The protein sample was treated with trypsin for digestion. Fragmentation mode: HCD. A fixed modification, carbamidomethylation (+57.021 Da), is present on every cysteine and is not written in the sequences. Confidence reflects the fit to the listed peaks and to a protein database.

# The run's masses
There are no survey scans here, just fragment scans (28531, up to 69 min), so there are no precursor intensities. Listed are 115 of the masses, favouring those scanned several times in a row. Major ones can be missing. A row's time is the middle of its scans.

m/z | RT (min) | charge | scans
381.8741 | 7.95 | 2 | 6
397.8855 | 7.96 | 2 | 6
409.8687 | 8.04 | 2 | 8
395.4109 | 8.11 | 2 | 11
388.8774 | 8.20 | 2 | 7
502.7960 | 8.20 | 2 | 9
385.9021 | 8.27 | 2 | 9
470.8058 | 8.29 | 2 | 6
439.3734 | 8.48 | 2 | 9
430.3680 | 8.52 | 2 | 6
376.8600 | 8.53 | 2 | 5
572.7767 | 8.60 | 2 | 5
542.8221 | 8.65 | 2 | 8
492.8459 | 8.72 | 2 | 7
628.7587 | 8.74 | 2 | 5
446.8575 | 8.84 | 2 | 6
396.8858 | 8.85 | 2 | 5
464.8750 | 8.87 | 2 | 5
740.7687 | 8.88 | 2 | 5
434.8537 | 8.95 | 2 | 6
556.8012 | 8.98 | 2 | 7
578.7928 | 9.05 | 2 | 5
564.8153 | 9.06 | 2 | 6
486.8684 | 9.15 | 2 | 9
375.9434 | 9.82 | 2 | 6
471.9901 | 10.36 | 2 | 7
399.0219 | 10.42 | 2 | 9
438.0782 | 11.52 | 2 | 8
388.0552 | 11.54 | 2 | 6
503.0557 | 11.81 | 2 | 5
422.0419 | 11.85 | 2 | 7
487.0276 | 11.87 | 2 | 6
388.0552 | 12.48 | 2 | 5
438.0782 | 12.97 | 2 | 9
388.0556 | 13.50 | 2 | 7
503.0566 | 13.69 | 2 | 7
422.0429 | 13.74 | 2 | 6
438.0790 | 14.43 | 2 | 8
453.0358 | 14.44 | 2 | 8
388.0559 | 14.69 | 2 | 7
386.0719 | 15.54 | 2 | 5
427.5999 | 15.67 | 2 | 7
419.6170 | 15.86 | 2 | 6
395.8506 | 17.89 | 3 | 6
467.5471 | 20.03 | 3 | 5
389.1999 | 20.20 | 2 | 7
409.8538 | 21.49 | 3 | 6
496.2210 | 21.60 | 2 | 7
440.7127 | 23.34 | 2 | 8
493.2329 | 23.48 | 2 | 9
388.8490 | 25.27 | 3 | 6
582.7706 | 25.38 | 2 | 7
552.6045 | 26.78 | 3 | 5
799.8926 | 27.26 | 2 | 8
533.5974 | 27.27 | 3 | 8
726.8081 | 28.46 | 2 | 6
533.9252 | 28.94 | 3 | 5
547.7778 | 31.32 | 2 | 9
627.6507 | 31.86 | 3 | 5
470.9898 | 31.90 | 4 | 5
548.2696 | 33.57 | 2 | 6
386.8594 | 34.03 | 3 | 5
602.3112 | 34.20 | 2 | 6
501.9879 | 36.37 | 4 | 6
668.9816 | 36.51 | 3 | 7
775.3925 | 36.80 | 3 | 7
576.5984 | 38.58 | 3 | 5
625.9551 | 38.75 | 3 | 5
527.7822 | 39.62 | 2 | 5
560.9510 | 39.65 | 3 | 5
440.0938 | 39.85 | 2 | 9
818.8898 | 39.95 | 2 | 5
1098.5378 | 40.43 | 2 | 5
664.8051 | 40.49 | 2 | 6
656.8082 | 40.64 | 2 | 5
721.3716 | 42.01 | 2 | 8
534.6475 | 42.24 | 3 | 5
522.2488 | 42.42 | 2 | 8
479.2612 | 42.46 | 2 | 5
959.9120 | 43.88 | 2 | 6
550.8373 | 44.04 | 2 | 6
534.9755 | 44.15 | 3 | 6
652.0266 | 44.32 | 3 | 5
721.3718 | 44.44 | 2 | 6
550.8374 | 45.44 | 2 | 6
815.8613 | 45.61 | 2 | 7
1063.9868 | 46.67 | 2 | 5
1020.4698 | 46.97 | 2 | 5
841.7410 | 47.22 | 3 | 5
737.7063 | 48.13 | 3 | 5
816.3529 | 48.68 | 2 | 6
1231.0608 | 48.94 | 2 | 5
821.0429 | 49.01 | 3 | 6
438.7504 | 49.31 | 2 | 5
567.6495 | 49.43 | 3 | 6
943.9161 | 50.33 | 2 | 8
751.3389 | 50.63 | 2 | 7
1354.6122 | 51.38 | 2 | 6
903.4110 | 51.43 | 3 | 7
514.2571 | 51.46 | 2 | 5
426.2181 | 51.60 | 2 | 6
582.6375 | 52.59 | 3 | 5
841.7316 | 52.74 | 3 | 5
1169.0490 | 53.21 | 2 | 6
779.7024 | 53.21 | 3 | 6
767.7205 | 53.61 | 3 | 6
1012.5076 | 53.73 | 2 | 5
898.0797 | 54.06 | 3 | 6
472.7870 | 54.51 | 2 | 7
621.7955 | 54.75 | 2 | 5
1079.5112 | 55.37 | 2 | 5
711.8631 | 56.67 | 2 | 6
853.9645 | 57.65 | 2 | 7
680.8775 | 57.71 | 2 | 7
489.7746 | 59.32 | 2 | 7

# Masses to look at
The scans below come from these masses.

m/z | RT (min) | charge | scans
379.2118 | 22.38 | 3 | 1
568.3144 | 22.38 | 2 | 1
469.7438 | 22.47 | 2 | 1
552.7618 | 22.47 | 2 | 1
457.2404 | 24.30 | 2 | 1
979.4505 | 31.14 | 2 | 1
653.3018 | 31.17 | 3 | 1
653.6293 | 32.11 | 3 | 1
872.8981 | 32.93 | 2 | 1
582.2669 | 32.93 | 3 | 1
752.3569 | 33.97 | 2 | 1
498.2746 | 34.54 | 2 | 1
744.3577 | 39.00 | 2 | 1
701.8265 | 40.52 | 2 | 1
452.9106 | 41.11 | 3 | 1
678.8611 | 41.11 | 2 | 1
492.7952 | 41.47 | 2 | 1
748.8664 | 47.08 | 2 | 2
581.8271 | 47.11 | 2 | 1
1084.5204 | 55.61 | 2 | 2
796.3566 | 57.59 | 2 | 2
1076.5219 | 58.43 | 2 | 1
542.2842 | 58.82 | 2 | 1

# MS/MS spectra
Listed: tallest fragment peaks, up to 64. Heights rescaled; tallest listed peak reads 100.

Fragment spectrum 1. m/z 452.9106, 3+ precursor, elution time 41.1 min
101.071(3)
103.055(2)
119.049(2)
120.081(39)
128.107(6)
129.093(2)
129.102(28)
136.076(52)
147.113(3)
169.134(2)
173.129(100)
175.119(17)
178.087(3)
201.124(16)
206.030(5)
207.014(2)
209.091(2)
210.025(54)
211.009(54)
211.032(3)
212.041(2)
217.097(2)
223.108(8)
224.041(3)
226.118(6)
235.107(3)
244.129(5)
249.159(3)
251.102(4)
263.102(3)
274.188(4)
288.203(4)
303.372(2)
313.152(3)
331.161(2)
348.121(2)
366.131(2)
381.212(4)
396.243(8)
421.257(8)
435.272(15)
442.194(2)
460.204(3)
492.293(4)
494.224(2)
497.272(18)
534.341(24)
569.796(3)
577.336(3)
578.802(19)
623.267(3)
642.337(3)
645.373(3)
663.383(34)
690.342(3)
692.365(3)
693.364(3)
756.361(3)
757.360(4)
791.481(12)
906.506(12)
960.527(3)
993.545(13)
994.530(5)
Fragment assignments:
a2+ 173.129
imm. Y 136.076
imm. F 120.081
y5+ 663.383
y4+ 534.341
y9++ 578.802
y8++ 497.272
y1+ 175.119
b2+ 201.124
y3+ 435.272
y8+ 993.545
y7+ 906.506
y6+ 791.481
y6++ 396.243
internal-YS-CO 223.108
internal-DK 244.129
internal-YS 251.102
y2+ 288.203
y9-H2O++ 569.796
internal-SDKE 460.204
y5-H2O+ 645.373
internal-SDK-H2O 313.152
internal-YSDK 494.224
internal-YSD 366.131
internal-SDK 331.161
internal-YSD-H2O 348.121
Peptide call: SLYSDKEVFIR
Probability: 0.99
Other contenders: none

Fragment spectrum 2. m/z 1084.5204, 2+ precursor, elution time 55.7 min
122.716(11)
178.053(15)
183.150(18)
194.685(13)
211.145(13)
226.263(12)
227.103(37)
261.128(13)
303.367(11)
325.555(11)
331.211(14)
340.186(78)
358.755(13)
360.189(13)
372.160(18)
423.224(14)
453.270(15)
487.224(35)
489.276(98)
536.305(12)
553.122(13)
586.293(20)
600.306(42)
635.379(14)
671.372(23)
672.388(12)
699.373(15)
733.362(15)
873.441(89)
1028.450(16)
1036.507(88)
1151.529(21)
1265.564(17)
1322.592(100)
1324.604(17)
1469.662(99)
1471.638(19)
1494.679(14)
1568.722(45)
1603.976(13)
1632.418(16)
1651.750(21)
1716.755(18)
Fragment assignments:
y13+ 1322.592
y14+ 1469.662
y5+ 489.276
y9+ 873.441
y10+ 1036.507
b3+ 340.186
y15+ 1568.722
b5+ 600.306
internal-PE 227.103
internal-PELM[+15.9949] 487.224
y11+ 1151.529
y6-H2O+ 586.293
a2+ 183.150
y12+ 1265.564
b4+ 453.270
internal-PELM[+15.9949]VF 733.362
b6+ 699.373
y3+ 331.211
b6-CH4SO+ 635.379
b2+ 211.145
internal-LM[+15.9949] 261.128
b5-CH4SO+ 536.305
Peptide call: LPELM[+15.9949]VFGNDYPTADGTGVR
Probability: 0.99
Other contenders: none

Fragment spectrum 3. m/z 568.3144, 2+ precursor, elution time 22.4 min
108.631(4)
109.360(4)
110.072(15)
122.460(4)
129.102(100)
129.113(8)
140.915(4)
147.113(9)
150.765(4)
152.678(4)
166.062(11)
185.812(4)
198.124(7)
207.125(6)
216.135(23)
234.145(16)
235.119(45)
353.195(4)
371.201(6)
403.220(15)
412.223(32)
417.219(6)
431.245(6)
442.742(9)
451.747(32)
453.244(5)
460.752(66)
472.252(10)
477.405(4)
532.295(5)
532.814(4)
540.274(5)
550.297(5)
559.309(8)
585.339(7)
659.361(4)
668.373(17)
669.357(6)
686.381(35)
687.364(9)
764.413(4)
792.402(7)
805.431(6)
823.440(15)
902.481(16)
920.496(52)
Fragment assignments:
y1-H2O+ 129.102
y8++ 460.752
y8+ 920.496
internal-PH 235.119
y6+ 686.381
y7++ 412.223
b8++ 451.747
b2+ 216.135
y6-H2O+ 668.373
b8+ 902.481
y2+ 234.145
y7+ 823.440
y7-H2O++ 403.220
imm. H 110.072
y4+ 472.252
b8-H2O++ 442.742
y1+ 147.113
prec-H2O++ 559.309
y5+ 585.339
b2-H2O+ 198.124
internal-PH-CO 207.125
y3+ 371.201
y6-NH3+ 669.357
y7-H2O+ 805.431
internal-HTIT 453.244
internal-PHTIT 550.297
y3-H2O+ 353.195
Peptide call: SKPHTITHSK
Probability: 0.99
Other contenders: none

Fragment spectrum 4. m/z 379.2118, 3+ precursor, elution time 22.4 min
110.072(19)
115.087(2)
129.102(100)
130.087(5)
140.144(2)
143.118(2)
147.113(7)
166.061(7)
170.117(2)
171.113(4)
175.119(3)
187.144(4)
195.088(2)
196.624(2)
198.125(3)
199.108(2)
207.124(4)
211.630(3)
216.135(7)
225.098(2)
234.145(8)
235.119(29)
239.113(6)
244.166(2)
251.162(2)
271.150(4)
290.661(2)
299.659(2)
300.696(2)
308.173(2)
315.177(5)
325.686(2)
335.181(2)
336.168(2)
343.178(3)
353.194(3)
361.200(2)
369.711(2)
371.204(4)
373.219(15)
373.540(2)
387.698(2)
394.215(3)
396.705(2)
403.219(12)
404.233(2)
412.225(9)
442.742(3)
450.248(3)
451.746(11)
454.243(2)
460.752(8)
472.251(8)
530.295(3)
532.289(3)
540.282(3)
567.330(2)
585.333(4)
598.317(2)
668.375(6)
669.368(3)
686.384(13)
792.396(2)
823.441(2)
The same neutral mass as scan 3, at another charge and at about the same time. The peaks in common include that scan's y2+, y3+, y4+, y5+, y6+, y7+, y7++ and y8++.
Fragment assignments:
y1-H2O+ 129.102
imm. H 110.072
y6+ 686.384
y7-H2O++ 403.219
b8++ 451.746
y7++ 412.225
y4+ 472.251
y8++ 460.752
y2+ 234.145
y1+ 147.113
b2+ 216.135
y6-H2O+ 668.375
y1-NH3+ 130.087
y3+ 371.204
y5+ 585.333
b8-H2O++ 442.742
b2-H2O+ 198.125
b4+ 450.248
y3-H2O+ 353.194
b2-NH3+ 199.108
internal-PHT 336.168
y6-NH3++ 335.181
y5-H2O+ 567.330
prec-NH3+++ 373.540
y7+ 823.441
y4-H2O+ 454.243
Peptide call: SKPHTITHSK
Probability: 0.99
Other contenders: none

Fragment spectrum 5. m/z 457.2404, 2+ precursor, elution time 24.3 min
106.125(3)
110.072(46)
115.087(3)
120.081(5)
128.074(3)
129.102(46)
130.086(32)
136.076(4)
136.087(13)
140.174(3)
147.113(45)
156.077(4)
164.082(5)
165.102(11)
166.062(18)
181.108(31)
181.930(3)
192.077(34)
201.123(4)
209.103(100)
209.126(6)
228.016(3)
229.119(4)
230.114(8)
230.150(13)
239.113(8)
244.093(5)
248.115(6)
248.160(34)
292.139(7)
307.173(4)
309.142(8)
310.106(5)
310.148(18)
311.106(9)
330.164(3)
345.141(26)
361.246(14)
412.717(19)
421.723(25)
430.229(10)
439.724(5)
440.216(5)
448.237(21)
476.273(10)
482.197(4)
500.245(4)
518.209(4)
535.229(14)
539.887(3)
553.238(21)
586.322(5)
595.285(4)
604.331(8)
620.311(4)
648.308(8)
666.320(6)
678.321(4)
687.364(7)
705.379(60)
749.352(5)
Fragment assignments:
b2+ 209.103
y6+ 705.379
y1-H2O+ 129.102
imm. H 110.072
y1+ 147.113
y2+ 248.160
y1-NH3+ 130.086
a2+ 181.108
internal-TQD 345.141
y7++ 421.723
prec-H2O++ 448.237
b5+ 553.238
y7-H2O++ 412.717
b3+ 310.148
b5-H2O+ 535.229
y3+ 361.246
y2-H2O+ 230.150
y4+ 476.273
b6-H2O+ 648.308
y5+ 604.331
internal-TQ 230.114
internal-HT 239.113
b3-H2O+ 292.139
y6-H2O+ 687.364
b6+ 666.320
y5-H2O+ 586.322
internal-QD 244.093
b7-H2O+ 749.352
internal-HTQD 482.197
internal-DI 229.119
internal-DI-CO 201.123
internal-DIT 330.164
Peptide call: AHTQDITK
Probability: 0.99
Other contenders: none

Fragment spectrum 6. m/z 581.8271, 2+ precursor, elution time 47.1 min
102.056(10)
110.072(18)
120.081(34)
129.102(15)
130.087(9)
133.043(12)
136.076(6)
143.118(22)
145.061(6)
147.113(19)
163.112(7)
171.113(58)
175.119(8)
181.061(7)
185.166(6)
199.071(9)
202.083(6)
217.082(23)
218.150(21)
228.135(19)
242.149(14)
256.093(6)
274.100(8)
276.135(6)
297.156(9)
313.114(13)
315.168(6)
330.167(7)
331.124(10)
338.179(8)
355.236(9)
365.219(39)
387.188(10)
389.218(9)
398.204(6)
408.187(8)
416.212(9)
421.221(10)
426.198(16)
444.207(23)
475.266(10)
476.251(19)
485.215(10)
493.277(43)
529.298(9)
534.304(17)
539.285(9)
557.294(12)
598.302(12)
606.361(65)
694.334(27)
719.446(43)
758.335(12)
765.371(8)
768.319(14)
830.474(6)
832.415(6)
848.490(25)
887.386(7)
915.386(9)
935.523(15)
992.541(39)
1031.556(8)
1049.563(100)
Fragment assignments:
y10+ 1049.563
y5+ 606.361
b2+ 171.113
y6+ 719.446
y4+ 493.277
y3+ 365.219
y9+ 992.541
imm. F 120.081
y7+ 848.490
b5+ 444.207
internal-SE 217.082
a2+ 143.118
y2+ 218.150
b3+ 228.135
y1+ 147.113
y4-NH3+ 476.251
b5-H2O+ 426.198
y8+ 935.523
y1-H2O+ 129.102
internal-IQ 242.149
b6+ 557.294
y4-H2O+ 475.266
internal-GGSE 331.124
internal-GSEI 387.188
imm. E 102.056
internal-IQF 389.218
a6+ 529.298
a5+ 416.212
internal-SE-H2O 199.071
y1-NH3+ 130.087
b6-H2O+ 539.285
internal-IIQ 355.236
b4-H2O+ 297.156
y10-H2O+ 1031.556
internal-SEI 330.167
internal-GS 145.061
internal-GGS 202.083
y7-H2O+ 830.474
internal-QF 276.135
b4+ 315.168
Peptide call: LGGSEIIQFAK
Probability: 0.99
Other contenders: none
Probable co-eluting peptide: DEGLHTDFACLM[+15.9949]YR, charge 3, m/z 581.92; its peaks: y1+ 175.119, y3+ 485.215, y4+ 598.302, y5+ 758.335, b7+ 768.319, b8+ 915.386

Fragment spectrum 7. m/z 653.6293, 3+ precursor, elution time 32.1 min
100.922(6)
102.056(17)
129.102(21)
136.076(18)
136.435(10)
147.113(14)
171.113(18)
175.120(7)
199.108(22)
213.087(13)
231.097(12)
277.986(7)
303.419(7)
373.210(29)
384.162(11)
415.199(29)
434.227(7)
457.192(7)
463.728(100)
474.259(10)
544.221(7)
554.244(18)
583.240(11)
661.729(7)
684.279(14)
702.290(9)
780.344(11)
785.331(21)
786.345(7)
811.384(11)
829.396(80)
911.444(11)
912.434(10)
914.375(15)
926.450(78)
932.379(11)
Fragment assignments:
y8++ 463.728
y7+ 829.396
y8+ 926.450
y3+ 373.210
y7++ 415.199
b2+ 199.108
b8-H2O+ 785.331
y1-H2O+ 129.102
internal-PPEET 554.244
a2+ 171.113
imm. E 102.056
b9-H2O+ 914.375
b7-H2O+ 684.279
y1+ 147.113
internal-TE-H2O 213.087
internal-TE 231.097
b6-H2O+ 583.240
y7-H2O+ 811.384
b9+ 932.379
y4+ 474.259
b7+ 702.290
internal-PEET 457.192
b5+ 544.221
Peptide call: TPTEN[+0.9840]GTTETPPEETPEK
Probability: 0.95
Other contenders: none

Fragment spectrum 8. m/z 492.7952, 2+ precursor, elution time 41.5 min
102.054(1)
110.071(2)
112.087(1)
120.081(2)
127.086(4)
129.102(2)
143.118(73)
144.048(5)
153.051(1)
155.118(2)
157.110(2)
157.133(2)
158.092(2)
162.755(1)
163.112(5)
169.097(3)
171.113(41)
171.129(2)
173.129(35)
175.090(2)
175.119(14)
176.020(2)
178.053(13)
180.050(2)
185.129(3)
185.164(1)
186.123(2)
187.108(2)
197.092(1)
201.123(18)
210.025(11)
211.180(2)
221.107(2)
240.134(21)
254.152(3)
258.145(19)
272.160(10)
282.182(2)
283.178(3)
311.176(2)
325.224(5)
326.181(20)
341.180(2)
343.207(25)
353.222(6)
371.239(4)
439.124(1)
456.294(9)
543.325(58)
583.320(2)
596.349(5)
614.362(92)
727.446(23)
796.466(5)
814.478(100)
Fragment assignments:
y8+ 814.478
y6+ 614.362
a2+ 143.118
y5+ 543.325
b2+ 171.113
internal-SL-CO 173.129
y3+ 343.207
y7+ 727.446
b3-H2O+ 240.134
y3-NH3+ 326.181
b3+ 258.145
internal-SL 201.123
y1+ 175.119
internal-SLA 272.160
y4+ 456.294
b4-H2O+ 353.222
y8-H2O+ 796.466
y6-H2O+ 596.349
internal-SLA-H2O 254.152
internal-LA 185.129
internal-PA 169.097
internal-VS 187.108
y1-NH3+ 158.092
internal-LPA 282.182
internal-LA-CO 157.133
y1-H2O+ 157.110
imm. R-NH3 112.087
Peptide call: AVSLASLPAR
Probability: 0.75
Other contenders: AVSIASLPAR (prob. 0.25)
The I/L forms fit the peaks equally well.

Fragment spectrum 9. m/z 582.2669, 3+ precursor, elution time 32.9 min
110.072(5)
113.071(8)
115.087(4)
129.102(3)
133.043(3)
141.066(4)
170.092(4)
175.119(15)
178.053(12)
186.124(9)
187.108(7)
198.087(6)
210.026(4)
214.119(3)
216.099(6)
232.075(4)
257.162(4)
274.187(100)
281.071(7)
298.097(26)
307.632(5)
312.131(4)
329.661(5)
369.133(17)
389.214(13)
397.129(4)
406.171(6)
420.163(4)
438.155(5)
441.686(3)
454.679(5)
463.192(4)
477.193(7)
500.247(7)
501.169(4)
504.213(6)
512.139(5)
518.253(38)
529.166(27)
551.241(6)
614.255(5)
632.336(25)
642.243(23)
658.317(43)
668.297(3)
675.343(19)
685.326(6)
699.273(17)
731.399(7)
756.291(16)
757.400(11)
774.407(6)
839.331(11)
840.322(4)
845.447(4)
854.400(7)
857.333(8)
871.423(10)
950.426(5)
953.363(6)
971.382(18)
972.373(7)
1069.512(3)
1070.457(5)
Fragment assignments:
y2+ 274.187
y4+ 518.253
b4+ 529.166
b2+ 298.097
b5+ 642.243
b3+ 369.133
b6+ 699.273
b7+ 756.291
y1+ 175.119
y3+ 389.214
b8-H2O+ 839.331
y7-NH3+ 871.423
b8+ 857.333
b9+ 972.373
y4-H2O+ 500.247
internal-GGT-H2O 198.087
internal-GGT 216.099
a5+ 614.255
imm. H 110.072
a4+ 501.169
internal-AC 232.075
b8-H2O++ 420.163
y2-NH3+ 257.162
a1+ 133.043
Peptide call: CHACIGGTN[+0.9840]VREDVR
Probability: 0.90
Other contenders: none

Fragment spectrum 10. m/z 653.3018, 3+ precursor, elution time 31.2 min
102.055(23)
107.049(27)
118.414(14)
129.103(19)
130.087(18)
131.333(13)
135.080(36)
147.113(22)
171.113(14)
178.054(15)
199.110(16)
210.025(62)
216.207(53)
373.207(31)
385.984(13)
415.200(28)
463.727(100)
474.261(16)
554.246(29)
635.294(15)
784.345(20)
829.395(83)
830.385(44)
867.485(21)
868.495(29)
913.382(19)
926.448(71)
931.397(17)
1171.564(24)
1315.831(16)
Relative to scan 7, this peptide measures about 0.98 Da lighter. The peaks in common include scan 7's b2+, y1+, y3+, y4+, y7+, y7++, y8+ and y8++. Shifted by that mass: that scan's b9+ to 931.397.
Fragment assignments:
y8++ 463.727
y7+ 829.395
y8+ 926.448
y3+ 373.207
internal-PPEET 554.246
y7++ 415.200
imm. E 102.055
y1+ 147.113
b8-H2O+ 784.345
b9-H2O+ 913.382
y1-H2O+ 129.103
y1-NH3+ 130.087
b9+ 931.397
y4+ 474.261
b2+ 199.110
a2+ 171.113
Peptide call: TPTENGTTETPPEETPEK
Probability: 0.90
Other contenders: none

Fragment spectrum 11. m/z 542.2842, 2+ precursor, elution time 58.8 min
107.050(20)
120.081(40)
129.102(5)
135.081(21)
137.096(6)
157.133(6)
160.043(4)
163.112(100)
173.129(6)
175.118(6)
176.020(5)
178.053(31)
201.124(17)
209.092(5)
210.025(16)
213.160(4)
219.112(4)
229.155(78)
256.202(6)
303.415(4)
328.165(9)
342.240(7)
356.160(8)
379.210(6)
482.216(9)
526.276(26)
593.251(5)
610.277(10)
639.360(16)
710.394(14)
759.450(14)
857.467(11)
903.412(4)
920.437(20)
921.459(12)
Fragment assignments:
imm. F 120.081
y4+ 526.276
y5+ 639.360
y6+ 710.394
y7+ 857.467
b3-H2O+ 356.160
y1+ 175.118
y3+ 379.210
b2-H2O+ 209.092
Peptide call: EPFAIFGFR
Probability: 0.99
Other contenders: none

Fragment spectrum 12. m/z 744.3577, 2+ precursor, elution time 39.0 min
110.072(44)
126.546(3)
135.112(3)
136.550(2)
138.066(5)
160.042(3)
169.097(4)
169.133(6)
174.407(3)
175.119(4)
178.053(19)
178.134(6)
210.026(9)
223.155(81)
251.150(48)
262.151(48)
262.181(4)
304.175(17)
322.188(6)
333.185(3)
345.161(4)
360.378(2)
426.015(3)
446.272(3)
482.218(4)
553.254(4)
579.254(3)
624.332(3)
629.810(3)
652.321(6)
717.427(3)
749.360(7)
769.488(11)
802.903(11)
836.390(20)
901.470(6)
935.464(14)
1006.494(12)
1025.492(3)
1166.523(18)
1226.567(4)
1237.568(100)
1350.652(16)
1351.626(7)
Fragment assignments:
y12+ 1237.568
a2+ 223.155
b2+ 251.150
y2+ 262.151
imm. H 110.072
y8+ 836.390
y11+ 1166.523
b3-H2O+ 304.175
y13+ 1350.652
y9+ 935.464
y10+ 1006.494
y7+ 749.360
b6+ 652.321
b3+ 322.188
b4+ 482.218
b12+ 1226.567
b5+ 553.254
y1+ 175.119
internal-IAC 345.161
y5+ 579.254
a6+ 624.332
Peptide call: HIACAVSGLMADSR
Probability: 0.99
Other contenders: none

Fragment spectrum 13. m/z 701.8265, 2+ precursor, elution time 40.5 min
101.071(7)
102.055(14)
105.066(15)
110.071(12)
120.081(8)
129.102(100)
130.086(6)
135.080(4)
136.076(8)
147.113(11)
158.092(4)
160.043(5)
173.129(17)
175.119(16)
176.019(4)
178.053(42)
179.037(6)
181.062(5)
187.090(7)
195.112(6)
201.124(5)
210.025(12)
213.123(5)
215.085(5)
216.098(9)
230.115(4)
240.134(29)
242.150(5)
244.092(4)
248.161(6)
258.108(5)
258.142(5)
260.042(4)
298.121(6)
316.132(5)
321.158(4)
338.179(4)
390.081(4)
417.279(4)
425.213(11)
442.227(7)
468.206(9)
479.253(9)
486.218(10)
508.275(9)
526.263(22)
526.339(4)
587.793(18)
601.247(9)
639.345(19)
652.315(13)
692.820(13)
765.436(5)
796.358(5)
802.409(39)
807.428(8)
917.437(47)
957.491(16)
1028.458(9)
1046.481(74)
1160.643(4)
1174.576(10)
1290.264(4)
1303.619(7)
Fragment assignments:
y8+ 1046.481
y7+ 917.437
y6+ 802.409
y4+ 526.263
y5+ 639.345
y9++ 587.793
y1+ 175.119
imm. E 102.055
y10++ 652.315
prec-H2O++ 692.820
y3+ 425.213
b4+ 486.218
y9+ 1174.576
b4-H2O+ 468.206
b5+ 601.247
imm. Y 136.076
y10+ 1303.619
y1-NH3+ 158.092
y2-NH3+ 321.158
y2+ 338.179
Peptide call: [+42.0106]-GEKEDYLTSYR
Probability: 0.99
Other contenders: none

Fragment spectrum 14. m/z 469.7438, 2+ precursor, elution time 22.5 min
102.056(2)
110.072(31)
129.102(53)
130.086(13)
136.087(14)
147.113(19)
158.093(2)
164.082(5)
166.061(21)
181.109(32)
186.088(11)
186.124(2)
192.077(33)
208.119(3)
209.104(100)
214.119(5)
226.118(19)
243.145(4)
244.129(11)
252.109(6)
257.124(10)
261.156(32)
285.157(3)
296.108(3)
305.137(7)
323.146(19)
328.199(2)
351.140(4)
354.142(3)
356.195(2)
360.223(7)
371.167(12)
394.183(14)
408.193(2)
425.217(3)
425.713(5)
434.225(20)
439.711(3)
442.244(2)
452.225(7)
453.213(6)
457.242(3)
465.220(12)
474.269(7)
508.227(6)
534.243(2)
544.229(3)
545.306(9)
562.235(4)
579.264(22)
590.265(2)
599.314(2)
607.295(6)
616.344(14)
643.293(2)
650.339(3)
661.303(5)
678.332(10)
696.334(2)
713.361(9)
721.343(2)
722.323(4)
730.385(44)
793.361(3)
Fragment assignments:
b2+ 209.104
y1-H2O+ 129.102
y7+ 730.385
y2+ 261.156
a2+ 181.109
imm. H 110.072
b6+ 579.264
y8++ 434.225
b3+ 323.146
y1+ 147.113
y6+ 616.344
b4+ 394.183
y1-NH3+ 130.086
b5+ 465.220
internal-NAAN 371.167
y2-NH3+ 244.129
internal-NA 186.088
b7+ 678.332
internal-NAA 257.124
y5+ 545.306
y7-NH3+ 713.361
y4+ 474.269
b3-H2O+ 305.137
y3+ 360.223
internal-HN 252.109
y8-NH3++ 425.713
internal-NV 214.119
b7-NH3+ 661.303
b6-NH3+ 562.235
y2-H2O+ 243.145
a7+ 650.339
internal-ANV 285.157
y4-NH3+ 457.242
internal-NA-CO 158.093
internal-NV-CO 186.124
internal-AANV 356.195
y6-NH3+ 599.314
Peptide call: AHNAANVNK
Probability: 0.99
Other contenders: none

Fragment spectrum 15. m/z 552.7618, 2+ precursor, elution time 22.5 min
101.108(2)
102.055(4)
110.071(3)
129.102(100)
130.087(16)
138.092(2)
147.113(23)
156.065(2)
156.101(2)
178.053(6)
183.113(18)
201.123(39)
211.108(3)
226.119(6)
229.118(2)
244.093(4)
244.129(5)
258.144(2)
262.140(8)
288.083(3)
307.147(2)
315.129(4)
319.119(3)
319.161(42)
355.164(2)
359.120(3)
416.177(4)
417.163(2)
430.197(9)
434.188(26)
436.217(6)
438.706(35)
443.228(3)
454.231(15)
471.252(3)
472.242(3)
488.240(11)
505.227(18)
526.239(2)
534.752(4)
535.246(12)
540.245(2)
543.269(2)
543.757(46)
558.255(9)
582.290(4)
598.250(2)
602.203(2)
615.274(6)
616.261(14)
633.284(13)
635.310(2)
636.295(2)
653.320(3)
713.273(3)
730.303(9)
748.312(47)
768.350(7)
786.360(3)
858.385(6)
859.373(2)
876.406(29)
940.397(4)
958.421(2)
Fragment assignments:
y1-H2O+ 129.102
y7+ 748.312
prec-H2O++ 543.757
y3+ 319.161
a2+ 201.123
y8++ 438.706
y8+ 876.406
y4+ 434.188
y1+ 147.113
y5+ 505.227
y1-NH3+ 130.087
b4-H2O+ 454.231
y6-NH3+ 616.261
y6+ 633.284
y9++ 488.240
y7-H2O+ 730.303
y8-NH3++ 430.197
y2+ 262.140
b7-H2O+ 768.350
y6-H2O+ 615.274
y2-H2O+ 244.129
internal-DQ 244.093
b9-H2O+ 940.397
a1+ 102.055
internal-DQA 315.129
b5-H2O+ 582.290
y4-H2O+ 416.177
b2-H2O+ 211.108
b6-H2O+ 653.320
b4+ 472.242
internal-AN[+0.9840]GD 359.120
internal-KDQA 443.228
internal-N[+0.9840]GD 288.083
b7+ 786.360
imm. K 101.108
y8-NH3+ 859.373
y4-NH3+ 417.163
b2+ 229.118
Peptide call: EVKDQAN[+0.9840]GDK
Probability: 0.99
Other contenders: none

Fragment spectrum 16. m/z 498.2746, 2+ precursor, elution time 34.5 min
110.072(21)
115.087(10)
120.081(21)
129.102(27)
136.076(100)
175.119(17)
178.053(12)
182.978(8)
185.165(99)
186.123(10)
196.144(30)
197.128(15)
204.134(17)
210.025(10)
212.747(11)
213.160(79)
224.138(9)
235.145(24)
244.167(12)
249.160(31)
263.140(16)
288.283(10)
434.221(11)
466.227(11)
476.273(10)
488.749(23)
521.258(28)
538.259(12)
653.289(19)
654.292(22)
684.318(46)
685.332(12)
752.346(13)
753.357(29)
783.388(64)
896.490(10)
Fragment assignments:
imm. Y 136.076
a2+ 185.165
b2+ 213.160
y7+ 783.388
y6+ 684.318
y5+ 521.258
y1-H2O+ 129.102
internal-VY-CO 235.145
y2+ 204.134
internal-VY 263.140
y4+ 434.221
y2-H2O+ 186.123
Peptide call: VLVYSTEGK
Probability: 0.99
Other contenders: none

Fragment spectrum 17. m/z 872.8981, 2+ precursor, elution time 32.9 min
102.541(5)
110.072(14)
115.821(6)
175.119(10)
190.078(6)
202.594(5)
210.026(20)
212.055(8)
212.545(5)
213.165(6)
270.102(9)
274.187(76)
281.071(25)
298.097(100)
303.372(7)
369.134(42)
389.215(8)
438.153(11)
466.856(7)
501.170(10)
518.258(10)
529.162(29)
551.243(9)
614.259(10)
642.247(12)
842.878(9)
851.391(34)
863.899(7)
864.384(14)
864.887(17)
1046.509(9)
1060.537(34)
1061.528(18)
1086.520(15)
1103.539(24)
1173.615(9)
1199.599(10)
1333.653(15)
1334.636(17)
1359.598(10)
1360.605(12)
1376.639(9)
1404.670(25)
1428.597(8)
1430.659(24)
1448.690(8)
The same neutral mass as scan 9, in a different charge state and at about the same time. A modification may sit on another residue here, which would move the fragments between the two sites. Shared peaks include that scan's b2+, b3+, b4+, b5+, y1+, y2+, y3+ and y4+.
Fragment assignments:
b2+ 298.097
y2+ 274.187
b3+ 369.134
b4+ 529.162
y13-NH3+ 1430.659
y10+ 1103.539
prec-NH3++ M+1 864.887
y10-NH3+ 1086.520
prec-NH3++ 864.384
imm. H 110.072
b5+ 642.247
a4+ 501.170
y11-NH3+ 1199.599
y1+ 175.119
y4+ 518.258
y9+ 1046.509
y12+ 1376.639
a2+ 270.102
y3+ 389.215
prec-H2O++ 863.899
Peptide call: CHACIGGTNVR[+0.9840]EDVR
Probability: 0.95
Other contenders: none

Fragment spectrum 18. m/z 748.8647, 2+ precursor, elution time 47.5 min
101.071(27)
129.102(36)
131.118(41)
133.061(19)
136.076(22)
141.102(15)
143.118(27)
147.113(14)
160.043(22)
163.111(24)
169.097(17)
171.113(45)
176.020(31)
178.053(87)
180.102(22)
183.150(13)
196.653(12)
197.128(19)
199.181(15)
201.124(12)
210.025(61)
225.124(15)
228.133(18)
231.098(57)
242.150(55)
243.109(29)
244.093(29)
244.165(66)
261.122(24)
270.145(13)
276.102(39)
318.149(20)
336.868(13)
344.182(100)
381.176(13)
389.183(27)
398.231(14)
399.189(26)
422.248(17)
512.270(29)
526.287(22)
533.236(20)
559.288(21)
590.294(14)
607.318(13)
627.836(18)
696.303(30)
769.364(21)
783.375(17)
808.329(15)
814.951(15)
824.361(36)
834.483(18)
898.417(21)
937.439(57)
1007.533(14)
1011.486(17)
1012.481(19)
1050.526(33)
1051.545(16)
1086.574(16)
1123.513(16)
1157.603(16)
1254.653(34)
Fragment assignments:
y2+ 244.165
y7+ 937.439
b2+ 171.113
y1-H2O+ 129.102
y6+ 824.361
y8+ 1050.526
y5+ 696.303
a2+ 143.118
imm. Q 101.071
internal-IM[+15.9949]Q 389.183
imm. Y 136.076
b5+ 559.288
y4+ 533.236
b3+ 318.149
b9+ 1123.513
y1+ 147.113
Peptide call: GIM[+15.9949]QLIQYCEPK with an M+1 precursor
Probability: 0.90
Other contenders: none

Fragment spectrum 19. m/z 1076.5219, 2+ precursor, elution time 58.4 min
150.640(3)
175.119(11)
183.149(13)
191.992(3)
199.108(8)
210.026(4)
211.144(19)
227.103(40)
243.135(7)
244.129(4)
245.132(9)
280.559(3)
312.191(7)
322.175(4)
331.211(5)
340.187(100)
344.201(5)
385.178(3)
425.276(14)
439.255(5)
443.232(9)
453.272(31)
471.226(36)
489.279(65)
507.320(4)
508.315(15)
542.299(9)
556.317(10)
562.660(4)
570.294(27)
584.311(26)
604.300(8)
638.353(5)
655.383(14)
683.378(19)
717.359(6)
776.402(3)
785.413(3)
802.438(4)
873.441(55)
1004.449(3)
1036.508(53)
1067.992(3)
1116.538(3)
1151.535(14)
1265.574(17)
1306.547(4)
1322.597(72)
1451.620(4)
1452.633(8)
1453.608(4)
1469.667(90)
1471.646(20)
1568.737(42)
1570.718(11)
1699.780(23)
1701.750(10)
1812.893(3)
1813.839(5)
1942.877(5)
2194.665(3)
Relative to scan 2, the neutral mass is about 16.00 Da lighter. Shared peaks include scan 2's y5+, y9+, y10+, y11+, y12+, y13+, y14+ and y15+. Moved by the same mass: scan 2's b5+ to 584.311, b6+ to 683.378.
Fragment assignments:
b3+ 340.187
y14+ 1469.667
y13+ 1322.597
y5+ 489.279
y9+ 873.441
y10+ 1036.508
y15+ 1568.737
internal-PE 227.103
internal-PELM 471.226
b4+ 453.272
internal-PELMV 570.294
b5+ 584.311
y16+ 1699.780
b2+ 211.144
b6+ 683.378
y12+ 1265.574
a4+ 425.276
y11+ 1151.535
a6+ 655.383
a2+ 183.149
y1+ 175.119
a5+ 556.317
internal-LM 245.132
internal-PT 199.108
y6+ 604.300
y14-NH3+ 1452.633
a3+ 312.191
internal-EL 243.135
internal-LMV 344.201
y3+ 331.211
b3-H2O+ 322.175
b10+ 1116.538
Peptide call: LPELMVFGNDYPTADGTGVR
Probability: 0.99
Other contenders: none

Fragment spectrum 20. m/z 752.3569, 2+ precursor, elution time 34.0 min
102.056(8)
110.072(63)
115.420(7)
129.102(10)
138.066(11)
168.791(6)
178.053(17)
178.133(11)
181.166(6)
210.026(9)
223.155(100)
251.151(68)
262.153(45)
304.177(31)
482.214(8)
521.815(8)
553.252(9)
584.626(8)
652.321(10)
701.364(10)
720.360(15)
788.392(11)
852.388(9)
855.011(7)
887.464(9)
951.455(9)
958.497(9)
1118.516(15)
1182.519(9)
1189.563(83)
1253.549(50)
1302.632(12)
Compared with scan 12, this peptide measures about 16.00 Da heavier. Shared peaks include scan 12's b2+, b4+, b5+, b6+ and y2+. Moved by the same mass: that scan's y8+ to 852.388, y9+ to 951.455, y11+ to 1182.519, y12+ to 1253.549.
Fragment assignments:
a2+ 223.155
y12-CH4SO+ 1189.563
b2+ 251.151
imm. H 110.072
y12+ 1253.549
y2+ 262.153
b3-H2O+ 304.177
y11-CH4SO+ 1118.516
y8-CH4SO+ 788.392
b6+ 652.321
y10-CH4SO+ 958.497
y9+ 951.455
b5+ 553.252
y8+ 852.388
y11+ 1182.519
b4+ 482.214
Peptide call: HIACAVSGLM[+15.9949]ADSR
Probability: 0.90
Other contenders: none

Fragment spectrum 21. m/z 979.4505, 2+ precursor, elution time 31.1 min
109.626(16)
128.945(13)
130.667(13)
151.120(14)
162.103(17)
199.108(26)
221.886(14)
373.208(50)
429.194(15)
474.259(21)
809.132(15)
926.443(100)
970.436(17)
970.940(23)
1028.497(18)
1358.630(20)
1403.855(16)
Same neutral mass as scan 10, in a different charge state and at about the same time. Recurring here: that scan's b2+, y3+, y4+ and y8+.
Fragment assignments:
y8+ 926.443
y3+ 373.208
b2+ 199.108
prec-NH3++ 970.940
y4+ 474.259
y12+ 1358.630
prec-H2O++ 970.436
b4+ 429.194
Peptide call: TPTENGTTETPPEETPEK
Probability: 0.90
Other contenders: none

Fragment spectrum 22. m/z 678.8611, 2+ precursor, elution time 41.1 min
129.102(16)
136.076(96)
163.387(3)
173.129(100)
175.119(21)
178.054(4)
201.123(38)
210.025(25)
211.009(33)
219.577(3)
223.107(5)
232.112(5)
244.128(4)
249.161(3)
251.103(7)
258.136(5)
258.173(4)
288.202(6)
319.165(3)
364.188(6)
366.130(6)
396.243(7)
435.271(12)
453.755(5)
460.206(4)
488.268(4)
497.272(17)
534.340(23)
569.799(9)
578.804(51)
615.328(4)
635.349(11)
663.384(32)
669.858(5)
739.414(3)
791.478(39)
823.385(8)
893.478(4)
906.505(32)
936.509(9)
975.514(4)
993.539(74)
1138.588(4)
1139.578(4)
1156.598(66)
Same neutral mass as scan 1, in a different charge state and at about the same time. Shared peaks include scan 1's y4+, y5+, y6+, y6++, y7+, y8+, y8++ and y9++.
Fragment assignments:
a2+ 173.129
imm. Y 136.076
y8+ 993.539
y9+ 1156.598
y9++ 578.804
y6+ 791.478
b2+ 201.123
y5+ 663.384
y7+ 906.505
y4+ 534.340
y1+ 175.119
y8++ 497.272
y3+ 435.271
y10++ 635.349
y9-H2O++ 569.799
b7+ 823.385
internal-YS 251.103
y6++ 396.243
b3+ 364.188
y2+ 288.202
internal-YSD 366.130
y7++ 453.755
internal-YS-CO 223.107
prec-H2O++ 669.858
internal-SDKE 460.206
internal-DK 244.128
y9-NH3+ 1139.578
y9-H2O+ 1138.588
y8-H2O++ 488.268
Peptide call: SLYSDKEVFIR
Probability: 0.99
Other contenders: none

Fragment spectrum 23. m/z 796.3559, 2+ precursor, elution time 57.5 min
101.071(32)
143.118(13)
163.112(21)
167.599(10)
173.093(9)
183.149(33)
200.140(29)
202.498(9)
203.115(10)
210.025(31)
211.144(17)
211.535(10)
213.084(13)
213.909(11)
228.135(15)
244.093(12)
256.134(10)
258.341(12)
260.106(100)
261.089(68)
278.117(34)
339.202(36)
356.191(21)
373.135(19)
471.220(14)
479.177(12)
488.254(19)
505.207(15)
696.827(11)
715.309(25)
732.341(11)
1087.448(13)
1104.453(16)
Fragment assignments:
y2-H2O+ 260.106
y2-NH3+ 261.089
internal-PIQ 339.202
y2+ 278.117
imm. Q 101.071
a2+ 200.140
b6-NH3+ 715.309
b3+ 356.191
internal-QED 373.135
y4+ 488.254
b9+ 1104.453
b2+ 228.135
internal-QDNF 505.207
b4+ 471.220
Peptide call: NLQDNFQEDPIQM
Probability: 0.99
Other contenders: none

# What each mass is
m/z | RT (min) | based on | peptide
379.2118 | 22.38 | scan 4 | SKPHTITHSK
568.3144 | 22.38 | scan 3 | SKPHTITHSK
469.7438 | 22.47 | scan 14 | AHNAANVNK
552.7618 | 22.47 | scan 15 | EVKDQAN[+0.9840]GDK
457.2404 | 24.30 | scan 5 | AHTQDITK
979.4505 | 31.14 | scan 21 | TPTENGTTETPPEETPEK
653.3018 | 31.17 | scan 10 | TPTENGTTETPPEETPEK
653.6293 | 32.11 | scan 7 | TPTEN[+0.9840]GTTETPPEETPEK
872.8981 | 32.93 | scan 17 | CHACIGGTNVR[+0.9840]EDVR
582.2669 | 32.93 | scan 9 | CHACIGGTN[+0.9840]VREDVR
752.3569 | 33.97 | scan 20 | HIACAVSGLM[+15.9949]ADSR
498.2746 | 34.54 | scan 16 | VLVYSTEGK
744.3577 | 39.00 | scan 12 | HIACAVSGLMADSR
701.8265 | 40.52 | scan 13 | [+42.0106]-GEKEDYLTSYR
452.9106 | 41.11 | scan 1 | SLYSDKEVFIR
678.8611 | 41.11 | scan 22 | SLYSDKEVFIR
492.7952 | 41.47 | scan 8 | AVSLASLPAR (I or L uncertain)
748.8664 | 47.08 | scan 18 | GIM[+15.9949]QLIQYCEPK with an M+1 precursor
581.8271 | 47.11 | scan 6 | LGGSEIIQFAK
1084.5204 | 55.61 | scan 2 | LPELM[+15.9949]VFGNDYPTADGTGVR
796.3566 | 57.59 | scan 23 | NLQDNFQEDPIQM
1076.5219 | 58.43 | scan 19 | LPELMVFGNDYPTADGTGVR
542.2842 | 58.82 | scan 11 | EPFAIFGFR